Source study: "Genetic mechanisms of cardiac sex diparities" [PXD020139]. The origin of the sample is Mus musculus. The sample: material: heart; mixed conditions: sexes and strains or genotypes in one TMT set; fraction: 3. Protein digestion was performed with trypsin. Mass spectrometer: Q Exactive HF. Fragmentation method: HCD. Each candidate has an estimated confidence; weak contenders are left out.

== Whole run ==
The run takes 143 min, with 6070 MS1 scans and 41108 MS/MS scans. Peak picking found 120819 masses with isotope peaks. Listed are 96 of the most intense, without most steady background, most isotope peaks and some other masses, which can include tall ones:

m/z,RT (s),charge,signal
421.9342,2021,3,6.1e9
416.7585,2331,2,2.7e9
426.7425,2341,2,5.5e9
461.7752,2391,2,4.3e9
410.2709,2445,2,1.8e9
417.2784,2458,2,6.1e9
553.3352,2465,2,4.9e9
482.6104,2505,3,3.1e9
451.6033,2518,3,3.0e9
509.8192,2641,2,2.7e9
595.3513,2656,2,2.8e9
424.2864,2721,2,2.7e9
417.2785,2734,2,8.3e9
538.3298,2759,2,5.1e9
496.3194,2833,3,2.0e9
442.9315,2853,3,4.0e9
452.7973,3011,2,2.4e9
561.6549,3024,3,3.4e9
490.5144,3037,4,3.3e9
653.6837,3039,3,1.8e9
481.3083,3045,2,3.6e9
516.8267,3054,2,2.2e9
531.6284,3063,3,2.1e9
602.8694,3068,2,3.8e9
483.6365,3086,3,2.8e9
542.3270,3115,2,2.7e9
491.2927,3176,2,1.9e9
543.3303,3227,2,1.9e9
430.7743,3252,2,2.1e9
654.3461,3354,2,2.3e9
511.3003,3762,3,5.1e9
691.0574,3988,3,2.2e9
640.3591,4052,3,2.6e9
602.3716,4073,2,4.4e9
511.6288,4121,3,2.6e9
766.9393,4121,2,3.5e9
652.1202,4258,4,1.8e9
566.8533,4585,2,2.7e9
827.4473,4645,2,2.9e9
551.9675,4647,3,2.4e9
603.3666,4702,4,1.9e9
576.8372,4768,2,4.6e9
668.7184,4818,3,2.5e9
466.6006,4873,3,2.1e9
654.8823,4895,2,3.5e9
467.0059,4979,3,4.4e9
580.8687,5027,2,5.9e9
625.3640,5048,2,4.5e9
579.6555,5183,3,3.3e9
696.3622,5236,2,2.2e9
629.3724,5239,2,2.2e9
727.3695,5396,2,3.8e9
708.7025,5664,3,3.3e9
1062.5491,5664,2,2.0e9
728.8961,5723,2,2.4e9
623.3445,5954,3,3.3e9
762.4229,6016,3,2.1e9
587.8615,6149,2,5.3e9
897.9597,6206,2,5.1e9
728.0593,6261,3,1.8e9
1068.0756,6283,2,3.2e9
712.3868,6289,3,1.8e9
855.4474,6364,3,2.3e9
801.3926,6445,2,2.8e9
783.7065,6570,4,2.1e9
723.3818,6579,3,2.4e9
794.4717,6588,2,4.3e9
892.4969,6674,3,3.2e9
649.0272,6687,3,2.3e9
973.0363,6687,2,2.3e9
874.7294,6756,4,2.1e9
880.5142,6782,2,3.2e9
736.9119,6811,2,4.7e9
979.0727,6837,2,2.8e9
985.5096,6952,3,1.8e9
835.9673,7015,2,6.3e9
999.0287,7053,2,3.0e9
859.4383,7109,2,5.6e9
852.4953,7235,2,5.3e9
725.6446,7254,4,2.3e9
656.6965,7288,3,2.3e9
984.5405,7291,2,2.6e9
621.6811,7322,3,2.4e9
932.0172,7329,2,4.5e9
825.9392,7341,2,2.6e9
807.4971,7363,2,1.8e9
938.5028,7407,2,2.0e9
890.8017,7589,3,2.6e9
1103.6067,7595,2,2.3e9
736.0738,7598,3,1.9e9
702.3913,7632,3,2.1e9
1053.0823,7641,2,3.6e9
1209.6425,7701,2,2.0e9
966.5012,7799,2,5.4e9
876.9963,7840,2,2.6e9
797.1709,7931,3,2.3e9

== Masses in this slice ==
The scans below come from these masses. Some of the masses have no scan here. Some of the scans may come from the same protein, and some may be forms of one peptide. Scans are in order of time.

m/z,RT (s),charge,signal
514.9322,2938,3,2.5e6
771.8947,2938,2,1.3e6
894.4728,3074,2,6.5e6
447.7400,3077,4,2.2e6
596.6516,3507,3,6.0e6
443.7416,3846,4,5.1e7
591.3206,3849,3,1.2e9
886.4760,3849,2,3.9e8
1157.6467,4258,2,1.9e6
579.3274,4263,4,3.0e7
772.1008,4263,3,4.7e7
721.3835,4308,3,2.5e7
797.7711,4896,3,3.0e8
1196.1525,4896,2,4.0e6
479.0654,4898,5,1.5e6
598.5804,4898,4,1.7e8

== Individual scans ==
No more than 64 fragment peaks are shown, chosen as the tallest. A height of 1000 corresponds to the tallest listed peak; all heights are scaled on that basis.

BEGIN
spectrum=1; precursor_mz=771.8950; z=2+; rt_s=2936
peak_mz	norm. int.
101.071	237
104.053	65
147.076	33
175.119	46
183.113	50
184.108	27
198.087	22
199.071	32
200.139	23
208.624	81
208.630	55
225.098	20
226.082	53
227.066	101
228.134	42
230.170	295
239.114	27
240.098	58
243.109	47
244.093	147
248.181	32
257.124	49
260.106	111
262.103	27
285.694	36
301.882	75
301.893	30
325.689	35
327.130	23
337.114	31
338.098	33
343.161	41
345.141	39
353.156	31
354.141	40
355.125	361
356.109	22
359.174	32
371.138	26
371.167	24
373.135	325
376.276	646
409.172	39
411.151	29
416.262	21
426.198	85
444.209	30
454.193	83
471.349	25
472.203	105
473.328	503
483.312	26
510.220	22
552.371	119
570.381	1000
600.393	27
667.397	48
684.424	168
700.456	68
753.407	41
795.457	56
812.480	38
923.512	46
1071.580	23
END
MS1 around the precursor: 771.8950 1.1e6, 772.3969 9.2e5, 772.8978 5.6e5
Leading candidate: EDQVMQQNPPK(tmt), probability 99%
Peak annotations:
* 101.07 = Imm-Q
* 104.05 = Imm-M
* 200.14 = internal QV-CO
* 227.07 = b2-H2O
* 228.13 = internal QV
* 230.17 = cleaved tag
* 243.11 = internal QN
* 244.09 = internal DQ
* 257.12 = internal QQ
* 260.11 = internal MQ
* 343.16 = internal DQV
* 345.14 = a3
* 355.13 = b3-H2O
* 356.11 = b3-NH3
* 359.17 = internal QVM
* 371.17 = internal QQN
* 373.14 = b3
* 376.28 = y1
* 444.21 = a4
* 454.19 = b4-H2O
* 472.20 = b4
* 473.33 = y2
* 552.37 = y3-H2O
* 570.38 = y3
* 667.40 = y4-NH3
* 684.42 = y4
* 795.46 = y5-NH3
* 812.48 = y5
* 923.51 = y6-NH3
* 1071.58 = y7

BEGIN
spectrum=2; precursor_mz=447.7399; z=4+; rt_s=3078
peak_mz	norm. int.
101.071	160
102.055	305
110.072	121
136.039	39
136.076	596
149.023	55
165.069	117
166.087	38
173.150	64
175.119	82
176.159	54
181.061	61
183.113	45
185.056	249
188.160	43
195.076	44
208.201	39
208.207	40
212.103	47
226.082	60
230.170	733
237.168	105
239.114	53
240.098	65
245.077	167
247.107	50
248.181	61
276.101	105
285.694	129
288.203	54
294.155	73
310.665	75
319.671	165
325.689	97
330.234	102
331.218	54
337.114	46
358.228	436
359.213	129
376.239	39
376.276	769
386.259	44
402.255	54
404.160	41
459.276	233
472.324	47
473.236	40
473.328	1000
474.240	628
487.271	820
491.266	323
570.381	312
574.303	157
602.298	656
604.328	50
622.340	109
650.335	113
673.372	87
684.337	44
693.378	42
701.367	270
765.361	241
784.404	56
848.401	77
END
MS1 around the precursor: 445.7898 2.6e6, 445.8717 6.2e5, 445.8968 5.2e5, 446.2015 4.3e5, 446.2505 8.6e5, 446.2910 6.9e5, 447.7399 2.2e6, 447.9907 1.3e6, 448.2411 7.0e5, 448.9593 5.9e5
Compared with scan 1, the neutral mass is about 245.16 Da heavier. Recurring here: scan 1's y1, y2 and y3.
Leading candidate: (tmt)-EDQVM(ox)QQNPPK(tmt), probability 99%
Peak annotations:
* 101.07 = Imm-Q
* 102.06 = Imm-E
* 230.17 = cleaved tag
* 237.17 = y2(2+)
* 285.69 = y3(2+)
* 331.22 = a1
* 359.21 = b1
* 376.28 = y1
* 404.16 = internal M(ox)QQ
* 473.33 = y2
* 474.24 = b2
* 570.38 = y3
* 574.30 = a3
* 602.30 = b3
* 673.37 = a4
* 684.34 = b4-NH3
* 701.37 = b4
* 784.40 = b5-CH4SO
* 848.40 = b5

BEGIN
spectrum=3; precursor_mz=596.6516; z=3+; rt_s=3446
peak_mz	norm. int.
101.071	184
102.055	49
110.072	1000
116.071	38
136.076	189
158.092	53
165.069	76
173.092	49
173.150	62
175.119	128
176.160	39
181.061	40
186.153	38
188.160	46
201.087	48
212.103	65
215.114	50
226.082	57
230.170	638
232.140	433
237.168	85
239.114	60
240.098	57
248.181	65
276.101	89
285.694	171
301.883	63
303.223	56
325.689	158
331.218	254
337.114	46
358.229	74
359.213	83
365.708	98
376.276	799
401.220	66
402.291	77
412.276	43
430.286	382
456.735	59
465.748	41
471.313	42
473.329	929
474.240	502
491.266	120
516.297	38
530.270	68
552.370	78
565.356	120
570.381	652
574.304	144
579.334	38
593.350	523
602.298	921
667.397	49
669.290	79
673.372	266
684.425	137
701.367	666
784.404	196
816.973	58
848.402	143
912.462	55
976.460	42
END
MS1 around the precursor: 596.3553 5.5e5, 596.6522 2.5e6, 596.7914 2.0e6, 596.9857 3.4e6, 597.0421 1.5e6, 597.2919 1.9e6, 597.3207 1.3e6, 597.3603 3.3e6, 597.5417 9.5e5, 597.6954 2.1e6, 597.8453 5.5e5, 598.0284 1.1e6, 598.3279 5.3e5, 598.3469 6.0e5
Same neutral mass as scan 2, at another charge, but 6 min later. Recurring here: that scan's b3, b4, b5, y1, y2, y2(2+), y3 and y3(2+).
Leading candidate: (tmt)-EDQVM(ox)QQNPPK(tmt), probability 99%
Peak annotations:
* 101.07 = Imm-Q
* 102.06 = Imm-E
* 212.10 = internal NP
* 230.17 = cleaved tag
* 237.17 = y2(2+)
* 276.10 = internal M(ox)Q
* 285.69 = y3(2+)
* 331.22 = a1
* 359.21 = b1
* 376.28 = y1
* 473.33 = y2
* 474.24 = b2
* 552.37 = y3-H2O
* 570.38 = y3
* 574.30 = a3
* 602.30 = b3
* 667.40 = y4-NH3
* 673.37 = a4
* 684.43 = y4
* 701.37 = b4
* 784.40 = b5-CH4SO
* 848.40 = b5
* 912.46 = b6-CH4SO
* 976.46 = b6

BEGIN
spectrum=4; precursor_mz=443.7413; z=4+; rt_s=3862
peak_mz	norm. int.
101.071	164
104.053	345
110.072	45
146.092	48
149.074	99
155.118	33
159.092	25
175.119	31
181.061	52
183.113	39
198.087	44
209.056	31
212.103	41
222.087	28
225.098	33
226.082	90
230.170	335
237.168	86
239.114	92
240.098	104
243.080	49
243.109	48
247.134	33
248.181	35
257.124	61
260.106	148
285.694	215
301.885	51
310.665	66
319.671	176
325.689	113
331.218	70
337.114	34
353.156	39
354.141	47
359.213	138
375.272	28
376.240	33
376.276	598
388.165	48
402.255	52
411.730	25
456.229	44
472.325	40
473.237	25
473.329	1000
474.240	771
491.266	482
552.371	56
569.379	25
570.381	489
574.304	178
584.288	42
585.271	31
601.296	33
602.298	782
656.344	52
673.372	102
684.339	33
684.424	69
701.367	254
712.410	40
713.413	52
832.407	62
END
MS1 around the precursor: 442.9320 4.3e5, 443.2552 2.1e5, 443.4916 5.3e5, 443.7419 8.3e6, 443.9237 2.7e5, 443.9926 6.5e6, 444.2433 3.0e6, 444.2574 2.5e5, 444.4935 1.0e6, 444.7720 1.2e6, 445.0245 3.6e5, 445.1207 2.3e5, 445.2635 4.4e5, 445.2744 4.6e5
Relative to scan 1, this peptide measures about 229.16 Da heavier. Shared peaks include that scan's y1, y2, y3 and y4. Moved by the same mass: that scan's b3 to 602.30, b4 to 701.37.
Leading candidate: (tmt)-EDQVMQQNPPK(tmt), probability 99%
Peak annotations:
* 101.07 = Imm-Q
* 104.05 = Imm-M
* 212.10 = internal NP
* 230.17 = cleaved tag
* 237.17 = y2(2+)
* 243.11 = internal QN
* 257.12 = internal QQ
* 260.11 = internal MQ
* 285.69 = y3(2+)
* 331.22 = a1
* 359.21 = b1
* 376.28 = y1
* 388.17 = internal MQQ
* 456.23 = b2-H2O
* 473.33 = y2
* 474.24 = b2
* 552.37 = y3-H2O
* 570.38 = y3
* 574.30 = a3
* 584.29 = b3-H2O
* 585.27 = b3-NH3
* 602.30 = b3
* 673.37 = a4
* 684.34 = b4-NH3
* 684.42 = y4
* 701.37 = b4
* 832.41 = b5

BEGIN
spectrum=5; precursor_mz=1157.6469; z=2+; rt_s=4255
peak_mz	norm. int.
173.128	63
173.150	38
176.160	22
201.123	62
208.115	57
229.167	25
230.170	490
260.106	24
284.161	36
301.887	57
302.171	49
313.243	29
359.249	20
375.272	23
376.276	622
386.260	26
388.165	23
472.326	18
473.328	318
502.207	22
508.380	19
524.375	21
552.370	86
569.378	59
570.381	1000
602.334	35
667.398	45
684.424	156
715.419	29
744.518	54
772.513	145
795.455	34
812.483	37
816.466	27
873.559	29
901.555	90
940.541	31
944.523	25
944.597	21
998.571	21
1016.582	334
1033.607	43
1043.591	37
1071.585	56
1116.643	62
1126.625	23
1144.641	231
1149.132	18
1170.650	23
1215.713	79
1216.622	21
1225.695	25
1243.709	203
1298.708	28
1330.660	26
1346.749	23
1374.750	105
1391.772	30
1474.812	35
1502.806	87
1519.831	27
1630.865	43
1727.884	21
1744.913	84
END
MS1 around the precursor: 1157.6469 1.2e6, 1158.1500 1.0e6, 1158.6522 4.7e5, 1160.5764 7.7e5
Against scan 4, the neutral mass is about 542.34 Da heavier. Shared peaks include that scan's y1, y2, y3 and y4. Moved by the same mass: that scan's b1 to 901.56 (b6 here), b2 to 1016.58 (b7 here), b3 to 1144.64 (b8 here), b4 to 1243.71 (b9 here), b5 to 1374.75 (b10 here).
Leading candidate: TVTIK(tmt)EDQVMQQNPPK(tmt), probability 99%
Peak annotations:
* 173.13 = a2
* 201.12 = b2
* 230.17 = cleaved tag
* 260.11 = internal MQ
* 284.16 = b3-H2O
* 302.17 = b3
* 359.25 = y1-NH3
* 376.28 = y1
* 388.17 = internal MQQ
* 473.33 = y2
* 502.21 = internal MQQN
* 552.37 = y3-H2O
* 570.38 = y3
* 602.33 = internal K(tmt)ED
* 667.40 = y4-NH3
* 684.42 = y4
* 715.42 = internal IK(tmt)ED
* 744.52 = a5
* 772.51 = b5
* 795.46 = y5-NH3
* 812.48 = y5
* 873.56 = a6
* 901.56 = b6
* 940.54 = y6
* 998.57 = b7-H2O
* 1016.58 = b7
* 1071.59 = y7
* 1116.64 = a8
* 1126.63 = b8-H2O
* 1144.64 = b8
* 1149.13 = parent-NH3(2+)
* 1170.65 = y8
* 1215.71 = a9
* 1225.70 = b9-H2O
* 1243.71 = b9
* 1298.71 = y9
* 1346.75 = a10
* 1374.75 = b10
* 1474.81 = a11
* 1502.81 = b11
* 1630.87 = b12
* 1727.88 = b13-NH3
* 1744.91 = b13

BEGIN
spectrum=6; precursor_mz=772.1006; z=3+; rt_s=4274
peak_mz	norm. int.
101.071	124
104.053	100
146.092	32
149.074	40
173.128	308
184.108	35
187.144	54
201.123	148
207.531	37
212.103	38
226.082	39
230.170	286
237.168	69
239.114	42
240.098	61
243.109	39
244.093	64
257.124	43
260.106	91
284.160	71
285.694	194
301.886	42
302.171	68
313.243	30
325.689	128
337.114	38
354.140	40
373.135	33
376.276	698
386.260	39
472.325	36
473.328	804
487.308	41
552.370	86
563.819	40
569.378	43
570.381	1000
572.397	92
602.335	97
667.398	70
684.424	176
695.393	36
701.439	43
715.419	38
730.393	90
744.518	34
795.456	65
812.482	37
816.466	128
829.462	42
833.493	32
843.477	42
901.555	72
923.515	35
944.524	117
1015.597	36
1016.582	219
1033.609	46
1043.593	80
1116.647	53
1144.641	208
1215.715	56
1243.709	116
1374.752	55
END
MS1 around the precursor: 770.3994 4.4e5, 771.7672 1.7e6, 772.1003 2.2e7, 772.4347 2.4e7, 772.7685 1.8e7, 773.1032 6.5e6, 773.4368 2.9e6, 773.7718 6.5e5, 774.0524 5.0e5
Same neutral mass as scan 5, at another charge and at about the same time. Recurring here: scan 5's b8, b9, b10, y1, y2, y3, y4 and y5.
Leading candidate: TVTIK(tmt)EDQVMQQNPPK(tmt), probability 99%
Peak annotations:
* 101.07 = Imm-Q
* 104.05 = Imm-M
* 173.13 = a2
* 184.11 = internal NP-CO
* 201.12 = b2
* 212.10 = internal NP
* 230.17 = cleaved tag
* 237.17 = y2(2+)
* 243.11 = internal QN
* 244.09 = internal DQ
* 257.12 = internal QQ
* 260.11 = internal MQ
* 284.16 = b3-H2O
* 285.69 = y3(2+)
* 302.17 = b3
* 373.14 = internal EDQ
* 376.28 = y1
* 473.33 = y2
* 487.31 = internal K(tmt)E
* 552.37 = y3-H2O
* 563.82 = b8-H2O(2+)
* 570.38 = y3
* 572.40 = internal TIK(tmt)
* 602.34 = internal K(tmt)ED
* 667.40 = y4-NH3
* 684.42 = y4
* 701.44 = internal TIK(tmt)E
* 715.42 = internal IK(tmt)ED
* 730.39 = internal K(tmt)EDQ
* 795.46 = y5-NH3
* 812.48 = y5
* 901.56 = b6
* 923.52 = y6-NH3
* 1016.58 = b7
* 1116.65 = a8
* 1144.64 = b8
* 1215.72 = a9
* 1243.71 = b9
* 1374.75 = b10

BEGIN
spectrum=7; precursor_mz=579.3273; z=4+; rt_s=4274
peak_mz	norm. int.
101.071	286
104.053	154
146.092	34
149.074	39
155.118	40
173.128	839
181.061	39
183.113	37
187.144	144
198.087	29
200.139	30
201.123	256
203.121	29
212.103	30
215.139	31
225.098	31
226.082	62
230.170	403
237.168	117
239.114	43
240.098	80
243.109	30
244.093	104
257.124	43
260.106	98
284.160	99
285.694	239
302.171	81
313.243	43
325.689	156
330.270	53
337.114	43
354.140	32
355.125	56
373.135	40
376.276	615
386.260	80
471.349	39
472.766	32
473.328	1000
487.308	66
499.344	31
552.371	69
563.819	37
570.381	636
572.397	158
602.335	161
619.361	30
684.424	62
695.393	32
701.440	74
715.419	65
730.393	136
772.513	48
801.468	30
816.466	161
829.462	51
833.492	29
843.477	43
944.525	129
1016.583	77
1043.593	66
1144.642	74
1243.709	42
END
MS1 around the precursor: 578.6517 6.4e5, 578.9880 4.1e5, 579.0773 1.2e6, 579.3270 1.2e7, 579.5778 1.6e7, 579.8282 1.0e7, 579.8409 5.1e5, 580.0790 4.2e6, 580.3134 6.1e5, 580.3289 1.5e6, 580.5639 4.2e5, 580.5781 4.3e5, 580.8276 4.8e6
The same neutral mass as scan 6, in a different charge state and at about the same time. Recurring here: scan 6's b8, b9, y1, y2, y2(2+), y3, y3(2+) and y4.
Leading candidate: TVTIK(tmt)EDQVMQQNPPK(tmt), probability 99%
Peak annotations:
* 101.07 = Imm-Q
* 104.05 = Imm-M
* 173.13 = a2
* 183.11 = b2-H2O
* 187.14 = internal TI-CO
* 201.12 = b2
* 212.10 = internal NP
* 215.14 = internal TI
* 230.17 = cleaved tag
* 237.17 = y2(2+)
* 243.11 = internal QN
* 244.09 = internal DQ
* 257.12 = internal QQ
* 260.11 = internal MQ
* 284.16 = b3-H2O
* 285.69 = y3(2+)
* 302.17 = b3
* 355.13 = internal EDQ-H2O
* 373.14 = internal EDQ
* 376.28 = y1
* 471.35 = internal IK(tmt)
* 473.33 = y2
* 487.31 = internal K(tmt)E
* 552.37 = y3-H2O
* 563.82 = b8-H2O(2+)
* 570.38 = y3
* 572.40 = internal TIK(tmt)
* 602.34 = internal K(tmt)ED
* 684.42 = y4
* 701.44 = internal TIK(tmt)E
* 715.42 = internal IK(tmt)ED
* 730.39 = internal K(tmt)EDQ
* 772.51 = b5
* 1016.58 = b7
* 1144.64 = b8
* 1243.71 = b9

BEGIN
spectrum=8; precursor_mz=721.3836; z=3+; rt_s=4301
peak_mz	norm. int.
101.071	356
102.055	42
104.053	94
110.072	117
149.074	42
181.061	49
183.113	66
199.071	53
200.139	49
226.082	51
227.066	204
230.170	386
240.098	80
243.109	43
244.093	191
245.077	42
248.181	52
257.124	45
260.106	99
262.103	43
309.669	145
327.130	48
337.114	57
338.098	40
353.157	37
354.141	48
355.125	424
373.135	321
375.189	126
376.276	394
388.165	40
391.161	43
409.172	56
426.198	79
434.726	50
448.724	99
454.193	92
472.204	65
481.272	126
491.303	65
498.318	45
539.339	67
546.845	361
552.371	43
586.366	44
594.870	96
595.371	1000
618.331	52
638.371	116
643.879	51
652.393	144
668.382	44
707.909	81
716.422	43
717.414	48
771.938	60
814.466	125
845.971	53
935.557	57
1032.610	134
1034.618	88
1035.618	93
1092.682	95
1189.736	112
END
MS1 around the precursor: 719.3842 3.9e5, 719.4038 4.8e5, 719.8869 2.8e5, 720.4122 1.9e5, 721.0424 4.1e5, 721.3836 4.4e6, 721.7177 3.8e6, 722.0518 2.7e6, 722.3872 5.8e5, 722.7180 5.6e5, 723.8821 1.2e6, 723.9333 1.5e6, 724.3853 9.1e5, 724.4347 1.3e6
Relative to scan 1, the neutral mass is about 619.35 Da heavier. The peaks in common include that scan's b3, b4 and y1. Shifted by that mass: that scan's y2 to 1092.68 (y5 here), y3 to 1189.74 (y6 here).
Leading candidate: EDQVMQQNPPK(tmt)FDK(tmt), probability 99%
Peak annotations:
* 101.07 = Imm-Q
* 102.06 = a1
* 104.05 = Imm-M
* 227.07 = b2-H2O
* 230.17 = cleaved tag
* 243.11 = internal QN
* 244.09 = internal DQ
* 245.08 = b2
* 257.12 = internal QQ
* 260.11 = internal MQ
* 355.13 = b3-H2O
* 373.14 = b3
* 376.28 = y1
* 388.17 = internal MQQ
* 454.19 = b4-H2O
* 472.20 = b4
* 491.30 = y2
* 498.32 = y4(2+)
* 546.85 = y5(2+)
* 552.37 = internal PPK(tmt)
* 586.37 = y6-H2O(2+)
* 595.37 = y6(2+)
* 638.37 = y3
* 643.88 = y7-NH3(2+)
* 652.39 = y7(2+)
* 707.91 = y8-NH3(2+)
* 716.42 = y8(2+)
* 717.41 = internal PK(tmt)FD
* 771.94 = y9-NH3(2+)
* 814.47 = internal PPK(tmt)FD
* 845.97 = y10(2+)
* 1092.68 = y5
* 1189.74 = y6

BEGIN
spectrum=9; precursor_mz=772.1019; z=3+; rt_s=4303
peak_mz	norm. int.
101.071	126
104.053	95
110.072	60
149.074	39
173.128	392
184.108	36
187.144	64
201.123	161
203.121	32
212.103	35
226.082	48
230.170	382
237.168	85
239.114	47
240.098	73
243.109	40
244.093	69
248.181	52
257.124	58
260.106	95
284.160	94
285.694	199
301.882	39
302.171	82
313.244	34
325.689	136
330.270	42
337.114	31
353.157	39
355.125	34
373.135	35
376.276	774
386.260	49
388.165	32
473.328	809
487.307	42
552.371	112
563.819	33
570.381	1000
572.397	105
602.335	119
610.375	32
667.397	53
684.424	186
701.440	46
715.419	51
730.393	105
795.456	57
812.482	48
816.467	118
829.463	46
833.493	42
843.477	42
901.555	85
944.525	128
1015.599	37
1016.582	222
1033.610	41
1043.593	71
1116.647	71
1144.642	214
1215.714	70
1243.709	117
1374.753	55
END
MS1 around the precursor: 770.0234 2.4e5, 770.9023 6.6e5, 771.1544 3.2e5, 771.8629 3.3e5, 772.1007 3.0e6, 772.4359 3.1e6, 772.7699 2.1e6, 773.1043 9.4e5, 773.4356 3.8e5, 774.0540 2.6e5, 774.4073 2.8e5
The same neutral mass as scan 7, at another charge and at about the same time. Recurring here: scan 7's b8, b9, y1, y2, y2(2+), y3, y3(2+) and y4.
Leading candidate: TVTIK(tmt)EDQVMQQNPPK(tmt), probability 99%
Peak annotations:
* 101.07 = Imm-Q
* 104.05 = Imm-M
* 173.13 = a2
* 184.11 = internal NP-CO
* 201.12 = b2
* 212.10 = internal NP
* 230.17 = cleaved tag
* 237.17 = y2(2+)
* 243.11 = internal QN
* 244.09 = internal DQ
* 257.12 = internal QQ
* 260.11 = internal MQ
* 284.16 = b3-H2O
* 285.69 = y3(2+)
* 302.17 = b3
* 355.13 = internal EDQ-H2O
* 373.14 = internal EDQ
* 376.28 = y1
* 388.17 = internal MQQ
* 473.33 = y2
* 487.31 = internal K(tmt)E
* 552.37 = y3-H2O
* 563.82 = b8-H2O(2+)
* 570.38 = y3
* 572.40 = internal TIK(tmt)
* 602.34 = internal K(tmt)ED
* 667.40 = y4-NH3
* 684.42 = y4
* 701.44 = internal TIK(tmt)E
* 715.42 = internal IK(tmt)ED
* 730.39 = internal K(tmt)EDQ
* 795.46 = y5-NH3
* 812.48 = y5
* 901.56 = b6
* 1016.58 = b7
* 1116.65 = a8
* 1144.64 = b8
* 1215.71 = a9
* 1243.71 = b9
* 1374.75 = b10

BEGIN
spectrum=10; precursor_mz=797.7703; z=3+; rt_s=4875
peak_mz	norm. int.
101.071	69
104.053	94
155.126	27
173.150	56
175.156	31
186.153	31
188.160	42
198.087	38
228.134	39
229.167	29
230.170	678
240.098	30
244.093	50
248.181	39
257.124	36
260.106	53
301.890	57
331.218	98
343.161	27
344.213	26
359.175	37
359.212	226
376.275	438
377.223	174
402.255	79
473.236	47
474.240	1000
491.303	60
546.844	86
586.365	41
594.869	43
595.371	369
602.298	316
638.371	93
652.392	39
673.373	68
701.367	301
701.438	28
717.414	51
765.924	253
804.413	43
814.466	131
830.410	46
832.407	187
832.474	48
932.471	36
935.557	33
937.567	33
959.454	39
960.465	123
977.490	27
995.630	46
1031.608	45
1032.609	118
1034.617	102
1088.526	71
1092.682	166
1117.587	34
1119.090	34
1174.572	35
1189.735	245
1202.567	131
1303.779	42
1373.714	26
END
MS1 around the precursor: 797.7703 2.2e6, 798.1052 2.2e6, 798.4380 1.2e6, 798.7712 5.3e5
Against scan 8, this peptide measures about 229.16 Da heavier. Recurring here: that scan's y1, y2, y3, y5, y5(2+), y6, y6(2+) and y7(2+). Moved by the same mass: scan 8's b2 to 474.24, b3 to 602.30, b4 to 701.37.
Leading candidate: (tmt)-EDQVMQQNPPK(tmt)FDK(tmt), probability 99%
Peak annotations:
* 101.07 = Imm-Q
* 104.05 = Imm-M
* 228.13 = internal QV
* 230.17 = cleaved tag
* 244.09 = internal DQ
* 257.12 = internal QQ
* 260.11 = internal MQ
* 331.22 = a1
* 343.16 = internal DQV
* 359.18 = internal QVM
* 359.21 = b1
* 376.28 = y1
* 474.24 = b2
* 491.30 = y2
* 546.84 = y5(2+)
* 586.37 = y6-H2O(2+)
* 595.37 = y6(2+)
* 602.30 = b3
* 638.37 = y3
* 652.39 = y7(2+)
* 673.37 = a4
* 701.37 = b4
* 717.41 = internal PK(tmt)FD
* 804.41 = a5
* 814.47 = internal PPK(tmt)FD
* 832.41 = b5
* 932.47 = a6
* 960.47 = b6
* 995.63 = y4
* 1088.53 = b7
* 1092.68 = y5
* 1174.57 = a8
* 1189.74 = y6
* 1202.57 = b8
* 1303.78 = y7

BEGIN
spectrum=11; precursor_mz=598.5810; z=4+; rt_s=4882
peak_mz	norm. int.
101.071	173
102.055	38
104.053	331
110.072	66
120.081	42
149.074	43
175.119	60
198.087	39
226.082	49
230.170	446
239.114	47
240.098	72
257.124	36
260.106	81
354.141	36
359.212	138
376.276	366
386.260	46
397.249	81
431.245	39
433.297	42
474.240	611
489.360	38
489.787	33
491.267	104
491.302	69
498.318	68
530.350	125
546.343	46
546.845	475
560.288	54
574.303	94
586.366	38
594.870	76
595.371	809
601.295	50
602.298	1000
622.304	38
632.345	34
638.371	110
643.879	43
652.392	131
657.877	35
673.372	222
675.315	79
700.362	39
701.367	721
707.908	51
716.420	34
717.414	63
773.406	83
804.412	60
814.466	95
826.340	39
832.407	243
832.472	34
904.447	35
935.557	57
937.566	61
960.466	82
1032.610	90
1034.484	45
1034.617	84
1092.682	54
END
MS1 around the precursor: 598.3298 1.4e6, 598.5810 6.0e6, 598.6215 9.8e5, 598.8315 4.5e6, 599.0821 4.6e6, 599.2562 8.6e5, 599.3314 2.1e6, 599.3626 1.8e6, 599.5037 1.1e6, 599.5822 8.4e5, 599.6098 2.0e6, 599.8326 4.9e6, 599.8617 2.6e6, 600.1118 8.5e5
Same neutral mass as scan 10, at another charge and at about the same time. Shared peaks include scan 10's b6, y1, y2, y3, y5, y5(2+), y6(2+) and y7(2+).
Leading candidate: (tmt)-EDQVMQQNPPK(tmt)FDK(tmt), probability 99%
Peak annotations:
* 101.07 = Imm-Q
* 102.06 = Imm-E
* 104.05 = Imm-M
* 120.08 = Imm-F
* 230.17 = cleaved tag
* 257.12 = internal QQ
* 260.11 = internal MQ
* 359.21 = b1
* 376.28 = y1
* 397.25 = y6(3+)
* 474.24 = b2
* 491.30 = y2
* 498.32 = y4(2+)
* 546.85 = y5(2+)
* 574.30 = a3
* 586.37 = y6-H2O(2+)
* 595.37 = y6(2+)
* 602.30 = b3
* 638.37 = y3
* 643.88 = y7-NH3(2+)
* 652.39 = y7(2+)
* 673.37 = a4
* 701.37 = b4
* 707.91 = y8-NH3(2+)
* 716.42 = y8(2+)
* 717.41 = internal PK(tmt)FD
* 804.41 = a5
* 814.47 = internal PPK(tmt)FD
* 832.41 = b5
* 960.47 = b6
* 1092.68 = y5
Likely interfering peptide: (tmt)-SNEDQSMGNWQIR (3+, m/z 598.62): y1 175.12, b2 431.25, b3 560.29, b4 675.32, y6 773.41, y7 904.45

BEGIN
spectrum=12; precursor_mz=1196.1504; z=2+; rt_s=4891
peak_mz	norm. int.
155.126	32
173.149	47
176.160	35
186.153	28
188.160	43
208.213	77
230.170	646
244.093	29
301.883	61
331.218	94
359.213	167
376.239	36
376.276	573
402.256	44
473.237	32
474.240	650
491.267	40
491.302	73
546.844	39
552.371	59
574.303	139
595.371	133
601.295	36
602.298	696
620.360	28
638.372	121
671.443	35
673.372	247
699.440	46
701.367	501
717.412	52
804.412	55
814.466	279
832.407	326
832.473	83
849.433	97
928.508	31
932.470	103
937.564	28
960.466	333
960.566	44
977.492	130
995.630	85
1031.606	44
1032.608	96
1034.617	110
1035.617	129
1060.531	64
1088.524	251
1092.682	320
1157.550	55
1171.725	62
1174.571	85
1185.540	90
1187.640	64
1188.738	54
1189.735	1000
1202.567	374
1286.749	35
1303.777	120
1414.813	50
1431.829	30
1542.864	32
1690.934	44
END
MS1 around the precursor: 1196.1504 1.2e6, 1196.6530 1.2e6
Same neutral mass as scan 10, at another charge and at about the same time. Recurring here: that scan's b8, y1, y2, y3, y4, y5, y6 and y7.
Leading candidate: (tmt)-EDQVMQQNPPK(tmt)FDK(tmt), probability 99%
Peak annotations:
* 230.17 = cleaved tag
* 244.09 = internal DQ
* 331.22 = a1
* 359.21 = b1
* 376.28 = y1
* 474.24 = b2
* 491.30 = y2
* 552.37 = internal PPK(tmt)
* 574.30 = a3
* 602.30 = b3
* 620.36 = y3-H2O
* 638.37 = y3
* 673.37 = a4
* 699.44 = internal PPK(tmt)F
* 701.37 = b4
* 717.41 = internal PK(tmt)FD
* 804.41 = a5
* 814.47 = internal PPK(tmt)FD
* 832.41 = b5
* 932.47 = a6
* 960.47 = b6
* 995.63 = y4
* 1060.53 = a7
* 1088.52 = b7
* 1092.68 = y5
* 1171.73 = y6-H2O
* 1174.57 = a8
* 1185.54 = b8-NH3
* 1187.64 = parent-NH3(2+)
* 1189.74 = y6
* 1202.57 = b8
* 1286.75 = y7-NH3
* 1303.78 = y7
* 1414.81 = y8-NH3
* 1431.83 = y8
* 1542.86 = y9-NH3
* 1690.93 = y10

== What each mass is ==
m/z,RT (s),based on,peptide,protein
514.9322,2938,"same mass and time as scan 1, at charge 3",EDQVMQQNPPK(tmt),Myh6 (or a close relative)
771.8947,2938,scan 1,EDQVMQQNPPK(tmt),Myh6 (or a close relative)
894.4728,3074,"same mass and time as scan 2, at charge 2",(tmt)-EDQVM(ox)QQNPPK(tmt),Myh6 (or a close relative)
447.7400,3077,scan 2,(tmt)-EDQVM(ox)QQNPPK(tmt),Myh6 (or a close relative)
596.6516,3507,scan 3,(tmt)-EDQVM(ox)QQNPPK(tmt),Myh6 (or a close relative)
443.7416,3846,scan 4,(tmt)-EDQVMQQNPPK(tmt),Myh6 (or a close relative)
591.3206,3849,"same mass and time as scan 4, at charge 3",(tmt)-EDQVMQQNPPK(tmt),Myh6 (or a close relative)
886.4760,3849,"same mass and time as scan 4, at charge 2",(tmt)-EDQVMQQNPPK(tmt),Myh6 (or a close relative)
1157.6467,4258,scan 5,TVTIK(tmt)EDQVMQQNPPK(tmt),Myh6
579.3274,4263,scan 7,TVTIK(tmt)EDQVMQQNPPK(tmt),Myh6
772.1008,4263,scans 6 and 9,TVTIK(tmt)EDQVMQQNPPK(tmt),Myh6
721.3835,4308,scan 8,EDQVMQQNPPK(tmt)FDK(tmt),Myh6 (or a close relative)
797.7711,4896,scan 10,(tmt)-EDQVMQQNPPK(tmt)FDK(tmt),Myh6 (or a close relative)
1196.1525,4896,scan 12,(tmt)-EDQVMQQNPPK(tmt)FDK(tmt),Myh6 (or a close relative)
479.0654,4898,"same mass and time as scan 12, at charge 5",(tmt)-EDQVMQQNPPK(tmt)FDK(tmt),Myh6 (or a close relative)
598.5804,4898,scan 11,(tmt)-EDQVMQQNPPK(tmt)FDK(tmt),Myh6 (or a close relative)

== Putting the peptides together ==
- Scans 1, 2, 3, 4, 5, 6, 7, 8, 9, 10, 11 and 12: 3 peptides of Myosin-6 (Myh6, Q02566). These scans cover residues 68-86 of its 1938 residues. 2 of the peptides could also come from a close relative.